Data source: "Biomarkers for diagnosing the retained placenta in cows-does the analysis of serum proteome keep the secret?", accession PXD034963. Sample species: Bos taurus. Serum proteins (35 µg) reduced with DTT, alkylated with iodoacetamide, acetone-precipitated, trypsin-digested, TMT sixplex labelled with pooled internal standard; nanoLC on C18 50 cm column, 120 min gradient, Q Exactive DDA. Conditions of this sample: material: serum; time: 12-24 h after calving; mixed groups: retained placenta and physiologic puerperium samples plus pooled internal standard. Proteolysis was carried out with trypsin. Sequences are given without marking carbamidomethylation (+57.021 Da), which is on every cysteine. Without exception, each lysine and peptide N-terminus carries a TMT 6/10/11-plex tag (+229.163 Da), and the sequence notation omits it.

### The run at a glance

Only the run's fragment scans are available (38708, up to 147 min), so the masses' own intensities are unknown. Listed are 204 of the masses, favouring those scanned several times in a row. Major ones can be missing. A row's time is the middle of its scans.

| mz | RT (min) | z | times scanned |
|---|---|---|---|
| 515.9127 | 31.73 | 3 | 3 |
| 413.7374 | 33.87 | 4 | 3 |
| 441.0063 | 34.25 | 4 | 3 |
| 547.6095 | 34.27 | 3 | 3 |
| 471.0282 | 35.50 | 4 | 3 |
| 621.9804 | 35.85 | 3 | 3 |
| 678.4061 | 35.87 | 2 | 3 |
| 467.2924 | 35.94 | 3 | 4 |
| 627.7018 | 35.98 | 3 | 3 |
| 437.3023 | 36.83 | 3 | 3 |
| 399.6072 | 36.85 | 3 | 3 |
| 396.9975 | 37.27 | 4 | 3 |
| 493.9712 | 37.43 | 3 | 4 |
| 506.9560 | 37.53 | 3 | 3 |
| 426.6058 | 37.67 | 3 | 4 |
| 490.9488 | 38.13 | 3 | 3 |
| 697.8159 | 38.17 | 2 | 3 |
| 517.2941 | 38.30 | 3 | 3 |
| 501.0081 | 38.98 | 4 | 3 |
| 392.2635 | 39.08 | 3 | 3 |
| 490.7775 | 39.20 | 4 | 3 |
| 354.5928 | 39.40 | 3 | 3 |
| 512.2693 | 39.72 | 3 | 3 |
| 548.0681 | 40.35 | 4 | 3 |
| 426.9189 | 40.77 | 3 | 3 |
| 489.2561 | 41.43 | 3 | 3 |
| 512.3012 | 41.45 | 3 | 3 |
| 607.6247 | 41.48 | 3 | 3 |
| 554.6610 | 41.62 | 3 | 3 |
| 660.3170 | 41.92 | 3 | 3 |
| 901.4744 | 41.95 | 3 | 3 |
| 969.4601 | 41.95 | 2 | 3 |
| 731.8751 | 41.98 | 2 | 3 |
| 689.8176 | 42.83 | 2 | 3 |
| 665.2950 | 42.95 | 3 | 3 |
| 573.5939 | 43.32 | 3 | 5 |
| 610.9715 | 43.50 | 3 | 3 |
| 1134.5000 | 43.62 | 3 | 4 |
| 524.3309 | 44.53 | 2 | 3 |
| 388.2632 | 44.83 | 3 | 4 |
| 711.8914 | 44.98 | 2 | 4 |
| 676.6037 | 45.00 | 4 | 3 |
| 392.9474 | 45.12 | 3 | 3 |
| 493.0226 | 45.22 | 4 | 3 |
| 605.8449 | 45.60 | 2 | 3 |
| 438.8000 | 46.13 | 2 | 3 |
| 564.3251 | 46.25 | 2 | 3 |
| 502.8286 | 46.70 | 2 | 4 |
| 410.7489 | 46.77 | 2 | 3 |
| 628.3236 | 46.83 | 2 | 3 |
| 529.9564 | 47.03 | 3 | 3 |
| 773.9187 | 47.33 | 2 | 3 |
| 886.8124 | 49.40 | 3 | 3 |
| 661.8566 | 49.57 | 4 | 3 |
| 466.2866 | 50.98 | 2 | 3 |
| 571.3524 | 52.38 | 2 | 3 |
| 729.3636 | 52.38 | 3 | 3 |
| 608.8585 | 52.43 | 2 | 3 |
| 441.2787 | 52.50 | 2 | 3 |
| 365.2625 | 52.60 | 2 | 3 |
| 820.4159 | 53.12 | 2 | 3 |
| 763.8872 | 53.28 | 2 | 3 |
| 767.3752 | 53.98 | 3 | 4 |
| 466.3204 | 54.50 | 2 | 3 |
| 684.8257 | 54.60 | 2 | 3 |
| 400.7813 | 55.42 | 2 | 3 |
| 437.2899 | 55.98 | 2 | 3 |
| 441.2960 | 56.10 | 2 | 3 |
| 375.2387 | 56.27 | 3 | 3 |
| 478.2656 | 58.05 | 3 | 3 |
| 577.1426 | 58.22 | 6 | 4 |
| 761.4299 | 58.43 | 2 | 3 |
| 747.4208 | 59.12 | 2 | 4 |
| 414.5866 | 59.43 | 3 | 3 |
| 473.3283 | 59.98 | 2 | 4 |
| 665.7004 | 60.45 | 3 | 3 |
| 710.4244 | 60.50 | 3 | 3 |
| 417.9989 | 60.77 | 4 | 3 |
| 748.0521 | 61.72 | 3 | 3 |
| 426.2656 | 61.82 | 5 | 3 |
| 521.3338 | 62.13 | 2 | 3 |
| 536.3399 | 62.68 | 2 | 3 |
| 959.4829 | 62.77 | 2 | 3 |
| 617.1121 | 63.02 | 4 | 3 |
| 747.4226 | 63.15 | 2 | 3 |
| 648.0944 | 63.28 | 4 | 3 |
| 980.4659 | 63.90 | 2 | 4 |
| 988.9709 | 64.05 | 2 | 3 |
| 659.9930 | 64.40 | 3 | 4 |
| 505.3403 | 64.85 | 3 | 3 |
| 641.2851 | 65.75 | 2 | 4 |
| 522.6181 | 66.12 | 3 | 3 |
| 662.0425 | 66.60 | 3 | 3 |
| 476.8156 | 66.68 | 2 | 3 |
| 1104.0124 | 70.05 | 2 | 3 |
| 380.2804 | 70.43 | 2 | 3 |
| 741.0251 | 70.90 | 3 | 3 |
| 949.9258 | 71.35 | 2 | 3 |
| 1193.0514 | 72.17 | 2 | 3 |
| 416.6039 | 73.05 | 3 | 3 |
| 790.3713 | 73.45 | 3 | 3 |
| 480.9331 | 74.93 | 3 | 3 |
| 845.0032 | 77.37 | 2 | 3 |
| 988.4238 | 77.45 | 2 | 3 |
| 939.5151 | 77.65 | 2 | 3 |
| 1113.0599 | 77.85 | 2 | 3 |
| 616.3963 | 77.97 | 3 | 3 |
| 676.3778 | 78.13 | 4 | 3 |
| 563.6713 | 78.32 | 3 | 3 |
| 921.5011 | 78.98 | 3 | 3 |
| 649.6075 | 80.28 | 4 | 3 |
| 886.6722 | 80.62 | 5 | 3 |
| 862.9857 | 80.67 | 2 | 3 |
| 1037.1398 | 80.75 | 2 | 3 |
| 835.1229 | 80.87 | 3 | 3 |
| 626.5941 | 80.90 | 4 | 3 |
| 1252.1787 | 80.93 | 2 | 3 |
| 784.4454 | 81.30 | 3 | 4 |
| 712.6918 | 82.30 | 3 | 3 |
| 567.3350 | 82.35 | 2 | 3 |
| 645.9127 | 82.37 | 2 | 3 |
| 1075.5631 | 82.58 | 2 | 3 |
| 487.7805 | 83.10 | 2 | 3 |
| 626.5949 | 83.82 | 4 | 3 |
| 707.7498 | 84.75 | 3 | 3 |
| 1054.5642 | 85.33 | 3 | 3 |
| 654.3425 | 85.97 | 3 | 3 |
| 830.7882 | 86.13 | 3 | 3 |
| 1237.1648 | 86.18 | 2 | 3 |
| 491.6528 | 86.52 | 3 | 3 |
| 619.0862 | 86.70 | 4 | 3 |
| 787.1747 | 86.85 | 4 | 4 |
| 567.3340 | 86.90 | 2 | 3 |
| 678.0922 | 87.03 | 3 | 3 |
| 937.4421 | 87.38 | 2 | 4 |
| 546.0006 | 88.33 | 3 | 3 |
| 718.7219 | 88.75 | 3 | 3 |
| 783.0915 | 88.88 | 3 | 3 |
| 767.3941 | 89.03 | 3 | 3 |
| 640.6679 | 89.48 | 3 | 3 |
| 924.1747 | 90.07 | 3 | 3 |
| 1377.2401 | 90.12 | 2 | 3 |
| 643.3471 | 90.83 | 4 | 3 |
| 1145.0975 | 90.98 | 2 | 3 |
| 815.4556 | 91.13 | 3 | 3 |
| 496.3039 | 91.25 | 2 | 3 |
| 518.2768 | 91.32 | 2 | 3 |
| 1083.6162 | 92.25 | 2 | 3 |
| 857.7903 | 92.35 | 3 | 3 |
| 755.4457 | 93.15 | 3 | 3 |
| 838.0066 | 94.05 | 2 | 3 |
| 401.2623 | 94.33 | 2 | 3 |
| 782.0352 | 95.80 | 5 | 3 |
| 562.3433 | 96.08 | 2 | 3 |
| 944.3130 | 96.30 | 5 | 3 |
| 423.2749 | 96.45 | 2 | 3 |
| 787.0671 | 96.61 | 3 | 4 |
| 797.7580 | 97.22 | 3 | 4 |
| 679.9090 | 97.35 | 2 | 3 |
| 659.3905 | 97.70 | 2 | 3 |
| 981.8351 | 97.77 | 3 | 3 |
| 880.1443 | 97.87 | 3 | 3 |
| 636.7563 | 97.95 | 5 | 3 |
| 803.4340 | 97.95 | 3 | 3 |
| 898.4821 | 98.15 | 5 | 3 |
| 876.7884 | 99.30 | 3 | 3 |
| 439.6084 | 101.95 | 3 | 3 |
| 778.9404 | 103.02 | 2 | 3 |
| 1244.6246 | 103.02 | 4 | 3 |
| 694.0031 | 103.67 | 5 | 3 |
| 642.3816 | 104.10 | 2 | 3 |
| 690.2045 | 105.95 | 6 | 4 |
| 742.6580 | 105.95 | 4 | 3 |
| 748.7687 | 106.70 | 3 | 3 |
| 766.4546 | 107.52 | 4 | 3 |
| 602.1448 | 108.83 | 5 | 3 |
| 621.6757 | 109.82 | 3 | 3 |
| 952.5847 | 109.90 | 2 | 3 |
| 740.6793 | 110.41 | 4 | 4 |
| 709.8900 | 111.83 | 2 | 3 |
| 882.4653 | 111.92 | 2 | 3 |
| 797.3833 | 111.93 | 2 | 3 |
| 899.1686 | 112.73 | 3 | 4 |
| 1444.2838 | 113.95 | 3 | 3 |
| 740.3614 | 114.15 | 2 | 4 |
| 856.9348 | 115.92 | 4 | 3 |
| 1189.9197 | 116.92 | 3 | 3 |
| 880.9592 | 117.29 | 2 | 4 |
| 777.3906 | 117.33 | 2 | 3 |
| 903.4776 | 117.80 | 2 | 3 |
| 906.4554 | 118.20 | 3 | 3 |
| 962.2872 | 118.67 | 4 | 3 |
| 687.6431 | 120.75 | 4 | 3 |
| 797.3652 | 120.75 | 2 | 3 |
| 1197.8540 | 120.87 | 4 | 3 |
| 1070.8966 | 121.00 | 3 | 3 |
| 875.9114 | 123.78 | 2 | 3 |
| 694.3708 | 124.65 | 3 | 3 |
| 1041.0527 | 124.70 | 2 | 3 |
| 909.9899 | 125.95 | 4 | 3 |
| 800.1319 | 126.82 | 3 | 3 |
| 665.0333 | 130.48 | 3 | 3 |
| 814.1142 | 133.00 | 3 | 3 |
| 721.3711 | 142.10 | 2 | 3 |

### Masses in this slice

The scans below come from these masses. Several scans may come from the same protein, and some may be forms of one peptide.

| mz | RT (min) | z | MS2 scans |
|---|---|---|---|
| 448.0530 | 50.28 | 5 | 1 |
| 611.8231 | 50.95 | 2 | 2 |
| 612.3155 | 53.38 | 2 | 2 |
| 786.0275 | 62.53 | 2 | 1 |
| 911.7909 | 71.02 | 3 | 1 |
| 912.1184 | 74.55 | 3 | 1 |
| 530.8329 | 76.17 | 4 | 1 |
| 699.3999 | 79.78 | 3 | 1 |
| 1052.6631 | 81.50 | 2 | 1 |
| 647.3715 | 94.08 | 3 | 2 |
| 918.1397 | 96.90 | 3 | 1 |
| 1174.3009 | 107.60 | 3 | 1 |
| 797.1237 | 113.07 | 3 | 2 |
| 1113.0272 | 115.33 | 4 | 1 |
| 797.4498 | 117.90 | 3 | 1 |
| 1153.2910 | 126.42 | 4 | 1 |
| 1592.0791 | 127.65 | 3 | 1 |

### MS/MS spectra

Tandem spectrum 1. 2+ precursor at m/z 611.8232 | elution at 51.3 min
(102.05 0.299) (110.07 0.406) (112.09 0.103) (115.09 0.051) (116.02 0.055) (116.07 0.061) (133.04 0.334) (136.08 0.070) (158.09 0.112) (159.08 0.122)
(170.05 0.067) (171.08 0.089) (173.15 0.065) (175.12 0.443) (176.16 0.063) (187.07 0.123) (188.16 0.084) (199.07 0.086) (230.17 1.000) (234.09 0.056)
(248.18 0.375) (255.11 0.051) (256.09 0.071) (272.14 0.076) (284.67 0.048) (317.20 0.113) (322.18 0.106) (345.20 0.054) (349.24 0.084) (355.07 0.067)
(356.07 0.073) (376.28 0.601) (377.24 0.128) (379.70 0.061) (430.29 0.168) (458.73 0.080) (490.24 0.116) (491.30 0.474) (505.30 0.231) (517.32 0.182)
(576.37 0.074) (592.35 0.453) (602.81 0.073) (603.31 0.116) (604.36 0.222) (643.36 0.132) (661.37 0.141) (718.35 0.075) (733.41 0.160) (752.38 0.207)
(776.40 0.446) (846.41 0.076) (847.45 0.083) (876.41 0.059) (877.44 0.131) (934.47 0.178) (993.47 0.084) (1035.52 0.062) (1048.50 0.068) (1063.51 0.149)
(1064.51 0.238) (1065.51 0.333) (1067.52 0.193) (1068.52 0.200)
Fragment ions: 230.17 -> cleaved tag, 175.12 -> y1, 102.05 -> imm(E), 505.30 -> b2, 604.36 -> b3, 934.47 -> b6, 733.41 -> b4, 377.24 -> b1, 490.24 -> y4, 603.31 -> parent-NH3++, 158.09 -> y1-NH3, 112.09 -> imm(R-NH3), 349.24 -> a1, 847.45 -> b5, 846.41 -> y7, 272.14 -> y2-NH3, 718.35 -> y6, 576.37 -> a3, 602.81 -> parent-H2O++
Shortlist:
- FQVENSNR 0.99

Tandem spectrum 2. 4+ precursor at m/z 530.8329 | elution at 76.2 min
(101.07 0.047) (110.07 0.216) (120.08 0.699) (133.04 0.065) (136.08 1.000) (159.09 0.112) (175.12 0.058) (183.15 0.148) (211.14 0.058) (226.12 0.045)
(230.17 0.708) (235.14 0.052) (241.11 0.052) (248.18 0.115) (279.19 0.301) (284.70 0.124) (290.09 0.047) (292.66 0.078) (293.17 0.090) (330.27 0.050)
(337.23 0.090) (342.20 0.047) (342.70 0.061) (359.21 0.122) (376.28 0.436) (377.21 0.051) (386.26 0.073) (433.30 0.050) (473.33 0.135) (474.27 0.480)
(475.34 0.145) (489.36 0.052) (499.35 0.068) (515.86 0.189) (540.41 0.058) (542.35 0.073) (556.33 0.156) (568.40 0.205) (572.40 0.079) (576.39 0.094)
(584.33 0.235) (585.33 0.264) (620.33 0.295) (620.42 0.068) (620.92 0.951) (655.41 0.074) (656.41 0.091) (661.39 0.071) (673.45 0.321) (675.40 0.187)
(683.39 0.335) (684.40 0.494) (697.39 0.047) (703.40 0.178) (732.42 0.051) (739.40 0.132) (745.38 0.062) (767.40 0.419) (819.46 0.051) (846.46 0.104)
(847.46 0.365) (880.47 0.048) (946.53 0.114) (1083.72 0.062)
Fragment ions: 620.92 -> y7++, 230.17 -> cleaved tag, 120.08 -> imm(F), 376.28 -> y1, 767.40 -> b5, 673.45 -> y4, 620.33 -> b4, 568.40 -> int(PLK), 515.86 -> y5++, 703.40 -> b5-CH4SO, 556.33 -> b4-CH4SO, 475.34 -> y2, 739.40 -> a5, 576.39 -> y3, 337.23 -> y4++, 572.40 -> y6++, 377.21 -> b1, 880.47 -> b6
Shortlist:
- M[Oxidation]VSGFIPLKPTVK 0.99

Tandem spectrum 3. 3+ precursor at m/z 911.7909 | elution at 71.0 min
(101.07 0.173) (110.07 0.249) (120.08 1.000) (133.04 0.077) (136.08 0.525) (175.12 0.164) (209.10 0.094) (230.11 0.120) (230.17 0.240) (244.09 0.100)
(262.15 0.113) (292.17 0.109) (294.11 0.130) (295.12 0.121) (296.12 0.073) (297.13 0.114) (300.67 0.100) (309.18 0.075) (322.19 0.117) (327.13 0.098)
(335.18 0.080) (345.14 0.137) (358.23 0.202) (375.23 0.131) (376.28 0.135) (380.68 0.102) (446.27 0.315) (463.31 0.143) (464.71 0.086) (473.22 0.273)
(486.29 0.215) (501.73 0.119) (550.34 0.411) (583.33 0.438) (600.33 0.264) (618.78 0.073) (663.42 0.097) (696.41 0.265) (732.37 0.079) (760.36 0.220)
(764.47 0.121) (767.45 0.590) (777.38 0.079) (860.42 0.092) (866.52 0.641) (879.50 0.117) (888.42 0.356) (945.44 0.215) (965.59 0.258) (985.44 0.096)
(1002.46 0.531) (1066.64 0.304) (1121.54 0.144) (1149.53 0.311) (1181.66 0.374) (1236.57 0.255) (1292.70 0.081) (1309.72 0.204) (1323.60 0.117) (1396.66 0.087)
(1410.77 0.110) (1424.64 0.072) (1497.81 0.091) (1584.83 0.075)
Fragment ions: 120.08 -> imm(F), 866.52 -> y8, 767.45 -> y7, 1002.46 -> b7, 583.33 -> y5, 1181.66 -> y11, 888.42 -> b5, 446.27 -> y4, 1149.53 -> b8, 1066.64 -> y10, 696.41 -> y6, 600.33 -> b3, 965.59 -> y9, 1236.57 -> b9, 110.07 -> imm(H), 230.17 -> cleaved tag, 760.36 -> b4, 486.29 -> b2, 945.44 -> b6, 1309.72 -> y12, 358.23 -> b1, 101.07 -> imm(Q), 175.12 -> y1, 345.14 -> int(TQD), 375.23 -> y3, 230.11 -> int(TQ), 322.19 -> int(ALH), 1323.60 -> b10, 262.15 -> y2, 1410.77 -> y13, 292.17 -> y5++, 244.09 -> int(QD), 327.13 -> int(TQD-H2O), 985.44 -> b7-NH3, 209.10 -> int(HA), 860.42 -> a5, 1497.81 -> y14, 1292.70 -> y12-NH3, 732.37 -> a4, 133.04 -> imm(C(cam)), 1584.83 -> y15, 1424.64 -> b11
Shortlist:
- QQNCQGGFSSTQDTVVALHALSR 0.99

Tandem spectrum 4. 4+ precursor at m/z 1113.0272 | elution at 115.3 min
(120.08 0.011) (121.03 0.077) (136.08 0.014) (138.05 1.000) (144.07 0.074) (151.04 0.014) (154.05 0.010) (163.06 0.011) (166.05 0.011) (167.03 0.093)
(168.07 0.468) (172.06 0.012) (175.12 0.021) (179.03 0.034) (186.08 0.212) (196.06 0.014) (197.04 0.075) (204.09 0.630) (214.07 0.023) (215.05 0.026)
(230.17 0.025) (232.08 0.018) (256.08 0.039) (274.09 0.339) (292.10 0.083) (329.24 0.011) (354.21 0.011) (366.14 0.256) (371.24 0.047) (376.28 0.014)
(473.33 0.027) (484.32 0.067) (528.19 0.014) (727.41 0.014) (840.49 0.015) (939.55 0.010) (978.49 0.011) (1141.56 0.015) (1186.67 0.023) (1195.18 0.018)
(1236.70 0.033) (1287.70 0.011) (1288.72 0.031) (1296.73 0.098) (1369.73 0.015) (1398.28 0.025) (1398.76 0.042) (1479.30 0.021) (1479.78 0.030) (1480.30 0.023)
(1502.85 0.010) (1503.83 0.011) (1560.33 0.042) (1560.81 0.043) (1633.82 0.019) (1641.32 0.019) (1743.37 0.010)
Fragment ions: 138.05 -> oxonium HexNAc fragment, 204.09 -> oxonium HexNAc, 168.07 -> oxonium HexNAc-2H2O, 274.09 -> oxonium NeuAc-H2O, 366.14 -> oxonium HexHexNAc, 186.08 -> oxonium HexNAc-H2O, 1296.73 -> Y1++, 292.10 -> oxonium NeuAc, 144.07 -> oxonium HexNAc fragment, 484.32 -> y4, 371.24 -> y3, 1288.72 -> y11, 230.17 -> cleaved tag, 175.12 -> y1, 1641.32 -> Y5++, 1195.18 -> Y0++, 1369.73 -> Y1+Fuc++, 840.49 -> y7, 727.41 -> y6, 528.19 -> oxonium Hex2HexNAc, 354.21 -> y3-NH3, 329.24 -> b1, 120.08 -> imm(F), 939.55 -> y8, 1502.85 -> y13
Shortlist:
- VTN[Glycan:HexNAc4Hex5Fuc1NeuAc1]ETLTLTFTVLQDIPVR 0.90

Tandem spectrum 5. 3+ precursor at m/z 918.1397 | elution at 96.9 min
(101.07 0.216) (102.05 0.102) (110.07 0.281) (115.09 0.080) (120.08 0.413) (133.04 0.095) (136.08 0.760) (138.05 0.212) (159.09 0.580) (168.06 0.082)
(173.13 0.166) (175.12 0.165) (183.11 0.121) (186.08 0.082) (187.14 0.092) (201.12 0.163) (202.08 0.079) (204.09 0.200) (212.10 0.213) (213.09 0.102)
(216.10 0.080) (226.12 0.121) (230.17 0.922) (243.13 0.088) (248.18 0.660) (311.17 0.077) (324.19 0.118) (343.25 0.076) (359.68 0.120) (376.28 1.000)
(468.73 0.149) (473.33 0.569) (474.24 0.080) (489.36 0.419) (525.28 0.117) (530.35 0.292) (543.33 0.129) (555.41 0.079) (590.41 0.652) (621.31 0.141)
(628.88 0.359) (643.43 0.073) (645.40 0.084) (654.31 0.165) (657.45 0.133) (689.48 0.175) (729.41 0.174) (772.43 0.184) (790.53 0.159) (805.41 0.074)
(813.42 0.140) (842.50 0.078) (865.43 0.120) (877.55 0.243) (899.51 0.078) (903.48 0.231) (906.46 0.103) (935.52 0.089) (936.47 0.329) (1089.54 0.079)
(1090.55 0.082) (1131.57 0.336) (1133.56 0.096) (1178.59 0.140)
Fragment ions: 376.28 -> y1, 230.17 -> cleaved tag, 473.33 -> y2, 120.08 -> imm(F), 1131.57 -> y8, 936.47 -> b6, 530.35 -> y3, 101.07 -> imm(Q), 621.31 -> b3, 1178.59 -> b8, 865.43 -> b5, 906.46 -> y6, 102.05 -> imm(E), 133.04 -> imm(C(cam)), 474.24 -> b2, 805.41 -> y5
Shortlist:
- DEFPFALEVQTLPQTCDGPK as its M+2 isotope 0.60
- DEFPFALEVQ[Deamidated]TLPQTCDGPK as its M+1 isotope 0.35

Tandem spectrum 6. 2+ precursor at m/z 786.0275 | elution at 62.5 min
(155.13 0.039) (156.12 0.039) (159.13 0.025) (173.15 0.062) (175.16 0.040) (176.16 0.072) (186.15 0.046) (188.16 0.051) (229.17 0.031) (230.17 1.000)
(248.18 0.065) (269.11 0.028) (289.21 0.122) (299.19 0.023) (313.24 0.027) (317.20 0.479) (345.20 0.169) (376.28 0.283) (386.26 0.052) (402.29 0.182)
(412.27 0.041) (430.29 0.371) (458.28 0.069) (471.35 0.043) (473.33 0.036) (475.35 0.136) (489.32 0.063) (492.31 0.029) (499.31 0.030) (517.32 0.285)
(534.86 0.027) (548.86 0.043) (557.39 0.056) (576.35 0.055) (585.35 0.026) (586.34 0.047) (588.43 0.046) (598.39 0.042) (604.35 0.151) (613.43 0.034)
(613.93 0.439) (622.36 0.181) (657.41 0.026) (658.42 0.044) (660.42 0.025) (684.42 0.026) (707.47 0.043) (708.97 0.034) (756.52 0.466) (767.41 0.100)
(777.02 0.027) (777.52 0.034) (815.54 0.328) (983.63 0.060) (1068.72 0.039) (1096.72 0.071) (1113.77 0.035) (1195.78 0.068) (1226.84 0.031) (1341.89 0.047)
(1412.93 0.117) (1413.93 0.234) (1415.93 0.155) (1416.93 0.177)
Fragment ions: 230.17 -> cleaved tag, 317.20 -> a1, 756.52 -> y5, 613.93 -> y7++, 430.29 -> a2, 815.54 -> b3, 376.28 -> y1, 345.20 -> b1, 475.35 -> y2, 1096.72 -> b6, 458.28 -> b2, 1195.78 -> b7, 983.63 -> b5, 557.39 -> y6++, 588.43 -> y3, 548.86 -> b6++, 471.35 -> int(LK), 598.39 -> b7++, 1068.72 -> a6, 1113.77 -> y6, 777.52 -> parent-NH3++, 1226.84 -> y7, 492.31 -> b5++, 777.02 -> parent-H2O++
Shortlist:
- DLKPAIVK 0.99

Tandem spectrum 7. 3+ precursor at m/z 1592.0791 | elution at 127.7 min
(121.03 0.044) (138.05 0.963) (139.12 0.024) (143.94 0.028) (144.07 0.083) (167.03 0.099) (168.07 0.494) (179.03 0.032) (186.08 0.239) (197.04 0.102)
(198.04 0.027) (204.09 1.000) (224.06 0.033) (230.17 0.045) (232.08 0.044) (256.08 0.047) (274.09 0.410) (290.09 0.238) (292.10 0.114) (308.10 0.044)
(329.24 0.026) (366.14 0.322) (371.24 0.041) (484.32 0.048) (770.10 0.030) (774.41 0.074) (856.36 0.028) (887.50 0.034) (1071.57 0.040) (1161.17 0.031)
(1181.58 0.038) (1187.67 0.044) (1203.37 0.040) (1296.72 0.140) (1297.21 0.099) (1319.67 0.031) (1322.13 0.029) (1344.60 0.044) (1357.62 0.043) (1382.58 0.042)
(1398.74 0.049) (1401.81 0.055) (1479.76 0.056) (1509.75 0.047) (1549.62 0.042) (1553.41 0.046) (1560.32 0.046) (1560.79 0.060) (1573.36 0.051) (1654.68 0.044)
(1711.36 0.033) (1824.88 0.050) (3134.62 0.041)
Fragment ions: 204.09 -> oxonium HexNAc, 138.05 -> oxonium HexNAc fragment, 168.07 -> oxonium HexNAc-2H2O, 366.14 -> oxonium HexHexNAc, 186.08 -> oxonium HexNAc-H2O, 1296.72 -> Y1++, 144.07 -> oxonium HexNAc fragment, 774.41 -> b5, 1401.81 -> y12, 484.32 -> y4, 1560.32 -> Y4++, 230.17 -> cleaved tag, 1187.67 -> y10, 371.24 -> y3, 887.50 -> b6, 329.24 -> b1
Shortlist:
- VTNETLTLTFTVLQDIPVR carrying about 2385 Da of N-glycan of unsettled composition 0.90

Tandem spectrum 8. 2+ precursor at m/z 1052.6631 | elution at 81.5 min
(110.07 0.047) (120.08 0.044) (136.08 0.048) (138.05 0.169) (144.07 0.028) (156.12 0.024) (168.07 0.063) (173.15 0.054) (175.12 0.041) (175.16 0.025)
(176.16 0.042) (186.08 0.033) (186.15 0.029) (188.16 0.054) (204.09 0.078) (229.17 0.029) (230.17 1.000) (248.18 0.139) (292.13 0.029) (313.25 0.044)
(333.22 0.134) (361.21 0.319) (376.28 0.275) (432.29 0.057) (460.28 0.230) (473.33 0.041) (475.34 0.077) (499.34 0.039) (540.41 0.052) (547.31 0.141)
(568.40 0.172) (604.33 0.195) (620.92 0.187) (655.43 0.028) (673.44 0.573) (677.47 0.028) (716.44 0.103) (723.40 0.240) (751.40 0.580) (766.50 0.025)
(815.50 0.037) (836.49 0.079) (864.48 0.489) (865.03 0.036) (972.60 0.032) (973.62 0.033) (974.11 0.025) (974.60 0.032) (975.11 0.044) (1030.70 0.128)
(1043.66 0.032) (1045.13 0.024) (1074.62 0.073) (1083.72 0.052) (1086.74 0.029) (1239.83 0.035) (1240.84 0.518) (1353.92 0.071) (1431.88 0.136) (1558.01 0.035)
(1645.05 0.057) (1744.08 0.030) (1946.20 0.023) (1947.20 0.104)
Compared with scan 2, the neutral mass is about 15.99 Da lighter. Shared peaks include scan 2's y1, y2, y4 and y7++. Moved by the same mass: that scan's b1 to 361.21, b4 to 604.33, b5 to 751.40, b6 to 864.48.
Fragment ions: 230.17 -> cleaved tag, 751.40 -> b5, 673.44 -> y4, 1240.84 -> y7, 864.48 -> b6, 361.21 -> b1, 376.28 -> y1, 723.40 -> a5, 460.28 -> b2, 604.33 -> b4, 620.92 -> y7++, 568.40 -> int(PLK), 547.31 -> b3, 1431.88 -> b9, 333.22 -> a1, 1030.70 -> y5, 716.44 -> b9++, 836.49 -> a6, 475.34 -> y2, 1074.62 -> b8, 1353.92 -> y8, 432.29 -> a2, 1645.05 -> y11, 120.08 -> imm(F), 815.50 -> b11++, 865.03 -> b12++, 1558.01 -> y10, 1043.66 -> parent-H2O++, 292.13 -> int(SGF), 655.43 -> y4-H2O, 677.47 -> y8++
Shortlist:
- MVSGFIPLKPTVK 0.99

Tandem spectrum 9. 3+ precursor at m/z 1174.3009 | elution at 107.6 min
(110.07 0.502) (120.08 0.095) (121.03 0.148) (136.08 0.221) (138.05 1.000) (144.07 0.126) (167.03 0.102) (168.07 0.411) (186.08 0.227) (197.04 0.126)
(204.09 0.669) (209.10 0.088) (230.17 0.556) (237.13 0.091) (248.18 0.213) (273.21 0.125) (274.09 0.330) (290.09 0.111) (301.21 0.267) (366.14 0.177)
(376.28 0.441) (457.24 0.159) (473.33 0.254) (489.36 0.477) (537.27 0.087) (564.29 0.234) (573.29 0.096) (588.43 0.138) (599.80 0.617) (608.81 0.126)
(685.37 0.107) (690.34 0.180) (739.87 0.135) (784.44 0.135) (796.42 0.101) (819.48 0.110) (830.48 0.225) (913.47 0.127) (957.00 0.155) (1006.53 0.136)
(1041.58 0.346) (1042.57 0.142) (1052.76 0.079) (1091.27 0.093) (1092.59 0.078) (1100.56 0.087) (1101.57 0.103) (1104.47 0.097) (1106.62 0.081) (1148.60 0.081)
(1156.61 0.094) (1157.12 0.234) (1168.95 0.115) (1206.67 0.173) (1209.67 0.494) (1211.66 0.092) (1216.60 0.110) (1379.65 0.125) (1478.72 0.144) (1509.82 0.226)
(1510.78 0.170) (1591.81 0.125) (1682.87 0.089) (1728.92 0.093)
Fragment ions: 230.17 -> cleaved tag, 110.07 -> imm(H), 1209.67 -> y9, 489.36 -> y2, 376.28 -> y1, 1041.58 -> y7, 301.21 -> b1, 1157.12 -> b20++ isotope, 1509.82 -> y12, 830.48 -> y5, 136.08 -> imm(Y), 957.00 -> b16++, 1478.72 -> b12, 1006.53 -> b17++, 784.44 -> b6, 913.47 -> b7, 273.21 -> a1, 1591.81 -> b13, 1379.65 -> b11, 1216.60 -> b10, 685.37 -> b5, 796.42 -> y13-NH3++, 1156.61 -> b20++, 1728.92 -> y14-NH3, 1092.59 -> b19++
Shortlist:
- APSAEVEMTAYVILAHVTAQPAPNPEDLK 0.99

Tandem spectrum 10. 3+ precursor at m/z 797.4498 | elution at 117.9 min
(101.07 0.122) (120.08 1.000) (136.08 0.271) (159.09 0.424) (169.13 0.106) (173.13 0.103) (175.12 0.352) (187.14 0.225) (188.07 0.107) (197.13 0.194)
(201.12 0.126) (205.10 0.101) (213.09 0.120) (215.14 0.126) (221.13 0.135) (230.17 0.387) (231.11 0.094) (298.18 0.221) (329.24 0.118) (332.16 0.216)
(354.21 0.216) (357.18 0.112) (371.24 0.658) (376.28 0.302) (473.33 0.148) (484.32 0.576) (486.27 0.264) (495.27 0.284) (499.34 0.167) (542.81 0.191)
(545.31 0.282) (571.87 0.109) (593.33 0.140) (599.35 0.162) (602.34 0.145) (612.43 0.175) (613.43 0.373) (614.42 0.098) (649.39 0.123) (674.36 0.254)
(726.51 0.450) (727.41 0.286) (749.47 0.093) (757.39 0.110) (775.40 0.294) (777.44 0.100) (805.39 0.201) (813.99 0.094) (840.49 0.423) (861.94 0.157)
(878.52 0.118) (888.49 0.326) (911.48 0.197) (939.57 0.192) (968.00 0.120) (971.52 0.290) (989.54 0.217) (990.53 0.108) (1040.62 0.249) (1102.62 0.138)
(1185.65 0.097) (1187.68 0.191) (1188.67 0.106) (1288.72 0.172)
Fragment ions: 120.08 -> imm(F), 371.24 -> y3, 484.32 -> y4, 840.49 -> y7, 230.17 -> cleaved tag, 175.12 -> y1, 888.49 -> b6, 775.40 -> b5, 971.52 -> b7-H2O, 727.41 -> y6, 545.31 -> b3, 674.36 -> b4, 1040.62 -> y9, 187.14 -> int(TL-CO), 989.54 -> b7, 354.21 -> y3-NH3, 197.13 -> int(PV), 939.57 -> y8, 1187.68 -> y10, 1288.72 -> y11, 599.35 -> y5, 1102.62 -> b8, 201.12 -> int(TV), 215.14 -> int(TL), 101.07 -> imm(Q), 329.24 -> b1, 357.18 -> int(LQD), 757.39 -> b5-H2O, 169.13 -> int(PV-CO), 173.13 -> int(TV-CO), 1185.65 -> b9-H2O
Shortlist:
- VTN[Deamidated]ETLTLTFTVLQDIPVR 0.98

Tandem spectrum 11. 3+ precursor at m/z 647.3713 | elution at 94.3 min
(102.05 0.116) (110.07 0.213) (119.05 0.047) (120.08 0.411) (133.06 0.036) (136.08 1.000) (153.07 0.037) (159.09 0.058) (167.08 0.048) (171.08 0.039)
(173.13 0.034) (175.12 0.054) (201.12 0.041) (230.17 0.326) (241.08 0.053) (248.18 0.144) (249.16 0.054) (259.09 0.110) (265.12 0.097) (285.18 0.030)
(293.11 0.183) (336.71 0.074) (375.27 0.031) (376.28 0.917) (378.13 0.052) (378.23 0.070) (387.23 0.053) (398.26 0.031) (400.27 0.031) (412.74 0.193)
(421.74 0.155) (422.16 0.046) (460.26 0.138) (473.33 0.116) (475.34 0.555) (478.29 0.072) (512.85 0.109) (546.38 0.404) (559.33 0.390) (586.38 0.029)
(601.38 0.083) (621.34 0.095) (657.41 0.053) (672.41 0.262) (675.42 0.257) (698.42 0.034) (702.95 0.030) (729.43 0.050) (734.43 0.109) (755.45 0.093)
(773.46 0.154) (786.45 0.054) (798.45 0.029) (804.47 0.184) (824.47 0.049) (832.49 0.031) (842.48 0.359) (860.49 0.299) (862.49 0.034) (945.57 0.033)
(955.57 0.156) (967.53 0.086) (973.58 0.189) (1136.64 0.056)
Fragment ions: 136.08 -> imm(Y), 376.28 -> y1, 475.34 -> y2, 546.38 -> y3, 559.33 -> b3, 842.48 -> b6-H2O, 230.17 -> cleaved tag, 860.49 -> b6, 672.41 -> b4, 675.42 -> y4, 973.58 -> b7, 804.47 -> y5, 293.11 -> int(YE), 955.57 -> b7-H2O, 773.46 -> b5, 460.26 -> b2, 102.05 -> imm(E), 259.09 -> int(EE), 265.12 -> int(YE-CO), 755.45 -> b5-H2O, 967.53 -> y6, 1136.64 -> b8, 786.45 -> y5-H2O, 241.08 -> int(EE-H2O), 657.41 -> y4-H2O, 422.16 -> int(YEE), 201.12 -> int(SL), 173.13 -> int(SL-CO)
Shortlist:
- TEVLTSLYEEAVK 0.99

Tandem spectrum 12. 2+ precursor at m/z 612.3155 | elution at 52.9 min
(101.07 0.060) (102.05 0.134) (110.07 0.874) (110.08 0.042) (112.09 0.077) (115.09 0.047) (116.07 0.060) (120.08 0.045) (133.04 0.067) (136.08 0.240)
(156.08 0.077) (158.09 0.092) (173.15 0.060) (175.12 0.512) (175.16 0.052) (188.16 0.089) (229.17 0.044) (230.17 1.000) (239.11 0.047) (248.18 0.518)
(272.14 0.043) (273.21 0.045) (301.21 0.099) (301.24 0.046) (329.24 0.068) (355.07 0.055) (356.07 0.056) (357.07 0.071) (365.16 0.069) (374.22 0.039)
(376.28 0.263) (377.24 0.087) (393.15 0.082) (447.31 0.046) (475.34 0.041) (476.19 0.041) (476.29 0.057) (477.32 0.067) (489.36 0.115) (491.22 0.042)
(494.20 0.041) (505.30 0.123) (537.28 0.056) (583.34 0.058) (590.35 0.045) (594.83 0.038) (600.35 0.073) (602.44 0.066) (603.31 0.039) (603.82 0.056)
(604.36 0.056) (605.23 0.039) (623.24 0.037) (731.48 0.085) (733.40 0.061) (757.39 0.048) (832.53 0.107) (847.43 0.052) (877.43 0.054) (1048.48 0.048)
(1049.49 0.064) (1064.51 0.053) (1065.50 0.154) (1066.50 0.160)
Against scan 1, this peptide measures about 0.98 Da heavier. The peaks in common include scan 1's b1, b2, b3, b4 and y1. Shifted by that mass: scan 1's y4 to 491.22.
Fragment ions: 230.17 -> cleaved tag, 175.12 -> y1, 102.05 -> imm(E), 505.30 -> b2, 158.09 -> y1-NH3, 377.24 -> b1, 112.09 -> imm(R-NH3), 1049.49 -> b7, 733.40 -> b4, 101.07 -> imm(Q), 604.36 -> b3, 603.82 -> parent-H2O++ isotope, 120.08 -> imm(F), 272.14 -> y2-H2O, 491.22 -> y4, 603.31 -> parent-H2O++
Shortlist:
- FQVENSN[Deamidated]R 0.50
- FQVEN[Deamidated]SNR 0.10

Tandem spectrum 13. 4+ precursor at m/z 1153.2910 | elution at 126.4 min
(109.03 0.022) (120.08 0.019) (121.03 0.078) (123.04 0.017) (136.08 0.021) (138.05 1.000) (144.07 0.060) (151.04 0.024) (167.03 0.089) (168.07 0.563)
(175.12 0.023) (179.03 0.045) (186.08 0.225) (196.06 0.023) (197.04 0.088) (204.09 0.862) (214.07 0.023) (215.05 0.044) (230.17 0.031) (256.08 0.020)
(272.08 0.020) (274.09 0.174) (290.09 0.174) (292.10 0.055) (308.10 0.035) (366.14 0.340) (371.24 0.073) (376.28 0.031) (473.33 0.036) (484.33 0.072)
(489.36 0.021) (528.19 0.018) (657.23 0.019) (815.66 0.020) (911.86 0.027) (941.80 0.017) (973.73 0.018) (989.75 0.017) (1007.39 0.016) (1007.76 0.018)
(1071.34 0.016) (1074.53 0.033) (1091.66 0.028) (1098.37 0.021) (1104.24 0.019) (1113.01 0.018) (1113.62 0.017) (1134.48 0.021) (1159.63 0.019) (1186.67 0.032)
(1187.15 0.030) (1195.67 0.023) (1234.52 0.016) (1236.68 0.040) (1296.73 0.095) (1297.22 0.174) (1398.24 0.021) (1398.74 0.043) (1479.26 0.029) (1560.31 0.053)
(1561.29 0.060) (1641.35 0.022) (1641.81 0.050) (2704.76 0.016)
Fragment ions: -
Shortlist: unknown

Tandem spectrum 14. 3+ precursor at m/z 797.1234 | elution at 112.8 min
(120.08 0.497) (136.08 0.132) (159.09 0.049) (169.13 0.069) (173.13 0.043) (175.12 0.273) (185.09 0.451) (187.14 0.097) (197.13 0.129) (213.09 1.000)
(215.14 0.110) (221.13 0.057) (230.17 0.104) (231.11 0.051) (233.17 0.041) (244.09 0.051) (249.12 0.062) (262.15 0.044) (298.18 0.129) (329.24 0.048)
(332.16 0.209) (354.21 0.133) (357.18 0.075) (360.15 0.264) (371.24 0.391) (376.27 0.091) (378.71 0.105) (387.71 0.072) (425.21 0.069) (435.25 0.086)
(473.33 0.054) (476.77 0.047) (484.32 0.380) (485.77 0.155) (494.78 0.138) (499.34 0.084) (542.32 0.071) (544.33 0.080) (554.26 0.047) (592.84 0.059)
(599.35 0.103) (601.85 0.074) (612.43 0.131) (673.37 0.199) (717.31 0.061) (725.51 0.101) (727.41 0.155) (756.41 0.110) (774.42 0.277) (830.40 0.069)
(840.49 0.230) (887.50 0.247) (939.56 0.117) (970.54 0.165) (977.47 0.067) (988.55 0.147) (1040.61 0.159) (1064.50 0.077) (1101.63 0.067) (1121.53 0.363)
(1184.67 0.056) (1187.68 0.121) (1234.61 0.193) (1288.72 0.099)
Relative to scan 10, the neutral mass is about 0.98 Da lighter. Recurring here: that scan's y4, y5, y6, y7, y8, y9, y10 and y11. Moved by the same mass: scan 10's b3 to 544.33, b4 to 673.37, b5 to 774.42, b6 to 887.50, b7 to 988.55.
Fragment ions: 120.08 -> imm(F), 371.24 -> y3, 484.32 -> y4, 774.42 -> b5, 175.12 -> y1, 887.50 -> b6, 840.49 -> y7, 673.37 -> b4, 970.54 -> b7-H2O, 1040.61 -> y9, 727.41 -> y6, 988.55 -> b7, 354.21 -> y3-NH3, 197.13 -> int(PV), 1187.68 -> y10, 939.56 -> y8, 215.14 -> int(TL), 756.41 -> b5-H2O, 230.17 -> cleaved tag, 599.35 -> y5, 1288.72 -> y11, 187.14 -> int(TL-CO), 544.33 -> b3, 357.18 -> int(LQD), 169.13 -> int(PV-CO), 1101.63 -> b8, 249.12 -> int(TF), 221.13 -> int(TF-CO), 1184.67 -> b9-H2O, 231.11 -> int(TF-H2O), 244.09 -> int(NE), 329.24 -> b1
Shortlist:
- VTNETLTLTFTVLQDIPVR 0.99

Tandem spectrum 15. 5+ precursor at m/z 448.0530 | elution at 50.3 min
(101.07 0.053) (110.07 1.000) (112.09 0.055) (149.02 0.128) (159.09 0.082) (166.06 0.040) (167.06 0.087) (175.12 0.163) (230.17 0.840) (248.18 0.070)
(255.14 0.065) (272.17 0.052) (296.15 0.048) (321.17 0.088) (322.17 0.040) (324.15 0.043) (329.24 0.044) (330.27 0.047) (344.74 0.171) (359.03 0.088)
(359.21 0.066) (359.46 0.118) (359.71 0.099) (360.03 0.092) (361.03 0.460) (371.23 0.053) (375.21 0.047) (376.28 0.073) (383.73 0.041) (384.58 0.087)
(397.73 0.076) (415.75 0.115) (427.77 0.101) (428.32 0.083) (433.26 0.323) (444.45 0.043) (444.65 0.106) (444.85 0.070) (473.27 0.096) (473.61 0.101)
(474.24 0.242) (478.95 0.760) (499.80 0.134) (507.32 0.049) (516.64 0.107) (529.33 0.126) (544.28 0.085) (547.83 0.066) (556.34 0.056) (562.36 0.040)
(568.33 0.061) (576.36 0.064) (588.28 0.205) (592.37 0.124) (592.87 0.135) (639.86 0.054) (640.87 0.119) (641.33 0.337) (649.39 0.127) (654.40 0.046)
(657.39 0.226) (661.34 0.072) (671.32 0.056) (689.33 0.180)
Fragment ions: 110.07 -> imm(H), 230.17 -> cleaved tag, 478.95 -> y9+++, 433.26 -> y8+++, 474.24 -> b2, 588.28 -> b3, 689.33 -> b4, 175.12 -> y1, 649.39 -> y8++, 640.87 -> y8-NH3++, 516.64 -> y10+++, 444.65 -> parent-NH3^5, 427.77 -> y5++, 159.09 -> imm(W), 661.34 -> a4, 444.85 -> parent-NH3^5 isotope, 359.21 -> b1, 547.83 -> y7-NH3++, 255.14 -> y2-NH3, 556.34 -> y7++, 671.32 -> b4-H2O, 112.09 -> imm(R-NH3), 101.07 -> imm(Q), 371.23 -> y7+++, 272.17 -> y2, 296.15 -> int(HW-CO), 444.45 -> parent-H2O^5, 324.15 -> int(HW)
Shortlist:
- EDNTIHWTRPQKPR 0.99

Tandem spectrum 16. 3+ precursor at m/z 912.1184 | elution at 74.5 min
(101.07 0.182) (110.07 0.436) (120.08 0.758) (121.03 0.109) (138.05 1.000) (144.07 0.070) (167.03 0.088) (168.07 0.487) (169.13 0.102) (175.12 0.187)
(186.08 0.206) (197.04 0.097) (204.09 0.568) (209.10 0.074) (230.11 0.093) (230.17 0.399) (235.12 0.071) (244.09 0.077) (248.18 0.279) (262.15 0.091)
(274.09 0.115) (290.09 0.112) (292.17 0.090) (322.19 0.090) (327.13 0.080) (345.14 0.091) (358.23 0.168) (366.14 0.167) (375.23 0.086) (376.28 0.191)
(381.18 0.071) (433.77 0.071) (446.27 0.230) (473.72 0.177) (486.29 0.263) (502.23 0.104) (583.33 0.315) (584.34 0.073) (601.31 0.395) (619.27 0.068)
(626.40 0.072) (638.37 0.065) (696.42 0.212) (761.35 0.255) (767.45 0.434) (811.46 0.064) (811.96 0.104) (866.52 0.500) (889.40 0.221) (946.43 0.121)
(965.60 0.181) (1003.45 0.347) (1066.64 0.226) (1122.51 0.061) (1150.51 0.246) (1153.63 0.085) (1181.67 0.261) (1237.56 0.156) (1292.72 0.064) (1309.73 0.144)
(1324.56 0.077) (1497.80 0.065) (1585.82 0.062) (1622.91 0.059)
Relative to scan 3, this peptide measures about 0.98 Da heavier. Recurring here: scan 3's y6, y7, y8, y9, y10, y11, y12 and y14. Shifted by that mass: scan 3's b3 to 601.31, b4 to 761.35, b5 to 889.40, b6 to 946.43, b7 to 1003.45.
Fragment ions: 120.08 -> imm(F), 866.52 -> y8, 110.07 -> imm(H), 767.45 -> y7, 230.17 -> cleaved tag, 601.31 -> b3, 1003.45 -> b7, 583.33 -> y5, 486.29 -> b2, 1181.67 -> y11, 761.35 -> b4, 1150.51 -> b8, 446.27 -> y4, 1066.64 -> y10, 889.40 -> b5, 696.42 -> y6, 175.12 -> y1, 101.07 -> imm(Q), 965.60 -> y9, 358.23 -> b1, 1237.56 -> b9, 1309.73 -> y12, 946.43 -> b6, 230.11 -> int(TQ), 262.15 -> y2, 345.14 -> int(TQD), 322.19 -> int(ALH), 292.17 -> y5++, 375.23 -> y3, 327.13 -> int(TQD-H2O), 244.09 -> int(QN[Deamidated]), 209.10 -> int(HA), 433.77 -> y8++, 1497.80 -> y14
Shortlist:
- QQN[Deamidated]CQGGFSSTQDTVVALHALSR 0.99

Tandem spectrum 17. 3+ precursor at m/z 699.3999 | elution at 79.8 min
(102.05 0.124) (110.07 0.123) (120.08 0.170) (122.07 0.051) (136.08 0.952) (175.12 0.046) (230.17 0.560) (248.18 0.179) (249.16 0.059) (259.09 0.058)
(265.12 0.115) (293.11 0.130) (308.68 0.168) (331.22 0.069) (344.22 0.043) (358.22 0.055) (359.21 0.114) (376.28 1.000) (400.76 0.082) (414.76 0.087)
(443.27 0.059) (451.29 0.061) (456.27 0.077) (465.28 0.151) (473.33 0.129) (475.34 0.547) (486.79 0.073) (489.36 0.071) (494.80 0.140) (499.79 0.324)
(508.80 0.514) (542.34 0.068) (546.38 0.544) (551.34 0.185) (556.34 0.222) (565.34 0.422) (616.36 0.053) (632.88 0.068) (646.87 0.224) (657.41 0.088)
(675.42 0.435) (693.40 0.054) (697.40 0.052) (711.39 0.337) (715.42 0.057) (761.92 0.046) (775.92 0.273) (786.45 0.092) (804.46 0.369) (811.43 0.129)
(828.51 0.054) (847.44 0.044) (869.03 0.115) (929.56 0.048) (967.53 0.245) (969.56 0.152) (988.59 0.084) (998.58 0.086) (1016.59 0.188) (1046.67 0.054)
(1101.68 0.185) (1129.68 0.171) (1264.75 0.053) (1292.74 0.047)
Against scan 11, the neutral mass is about 156.09 Da heavier. Shared peaks include scan 11's y1, y2, y3, y4, y5 and y6. Moved by the same mass: scan 11's b2 to 616.36 (b3 here), b3 to 715.42 (b4 here), b4 to 828.51 (b5 here), b5 to 929.56 (b6 here), b6 to 1016.59 (b7 here).
Fragment ions: 376.28 -> y1, 136.08 -> imm(Y), 230.17 -> cleaved tag, 475.34 -> y2, 546.38 -> y3, 508.80 -> b7++, 675.42 -> y4, 565.34 -> b8++, 804.46 -> y5, 711.39 -> b10++, 499.79 -> b7-H2O++, 775.92 -> b11++, 967.53 -> y6, 646.87 -> b9++, 556.34 -> b8-H2O++, 1016.59 -> b7, 1101.68 -> a8, 1129.68 -> b8, 308.68 -> b3++, 465.28 -> b6++, 293.11 -> int(YE), 811.43 -> b12++, 102.05 -> imm(E), 265.12 -> int(YE-CO), 786.45 -> y5-H2O, 657.41 -> y4-H2O, 414.76 -> b5++, 998.58 -> b7-H2O, 988.59 -> a7, 259.09 -> int(EE), 715.42 -> b4, 358.22 -> b4++, 693.40 -> parent-H2O+++, 828.51 -> b5, 1264.75 -> a9, 616.36 -> b3, 929.56 -> b6, 1292.74 -> b9
Shortlist:
- RTEVLTSLYEEAVK 0.90

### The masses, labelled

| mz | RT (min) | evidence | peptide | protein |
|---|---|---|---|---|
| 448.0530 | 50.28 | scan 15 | EDNTIHWTRPQKPR | A2M |
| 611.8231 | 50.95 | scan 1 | FQVENSNR | A2M |
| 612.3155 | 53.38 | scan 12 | FQVENSN[Deamidated]R (uncertain) | A2M, if the peptide is right |
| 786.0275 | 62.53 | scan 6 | DLKPAIVK | A2M |
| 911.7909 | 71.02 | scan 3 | QQNCQGGFSSTQDTVVALHALSR | A2M |
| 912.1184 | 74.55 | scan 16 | QQN[Deamidated]CQGGFSSTQDTVVALHALSR | A2M |
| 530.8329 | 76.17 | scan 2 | M[Oxidation]VSGFIPLKPTVK | A2M |
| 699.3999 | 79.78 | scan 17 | RTEVLTSLYEEAVK | A2M |
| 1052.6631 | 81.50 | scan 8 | MVSGFIPLKPTVK | A2M |
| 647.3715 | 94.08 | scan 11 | TEVLTSLYEEAVK | A2M |
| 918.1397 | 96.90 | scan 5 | DEFPFALEVQTLPQTCDGPK as its M+2 isotope (uncertain) | A2M |
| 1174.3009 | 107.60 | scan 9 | APSAEVEMTAYVILAHVTAQPAPNPEDLK | A2M |
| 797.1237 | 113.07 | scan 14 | VTNETLTLTFTVLQDIPVR | A2M |
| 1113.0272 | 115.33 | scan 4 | VTN[Glycan:HexNAc4Hex5Fuc1NeuAc1]ETLTLTFTVLQDIPVR | A2M |
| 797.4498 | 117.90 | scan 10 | VTN[Deamidated]ETLTLTFTVLQDIPVR | A2M |
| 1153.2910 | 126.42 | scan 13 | unassigned | - |
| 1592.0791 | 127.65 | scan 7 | VTNETLTLTFTVLQDIPVR with an N-glycan of about 2385 Da, composition not settled | A2M |

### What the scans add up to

- Scans 1, 2, 3, 4, 5, 6, 7, 8, 9, 10, 11, 14, 15, 16 and 17: 10 peptides of Alpha-2-macroglobulin (A2M, Q7SIH1). These scans cover residues 1200-1227, 1238-1266, 1278-1300, 1327-1334, 1374-1393, 1422-1434 and 1458-1484 of its 1510 residues. Scan 12 may belong here too.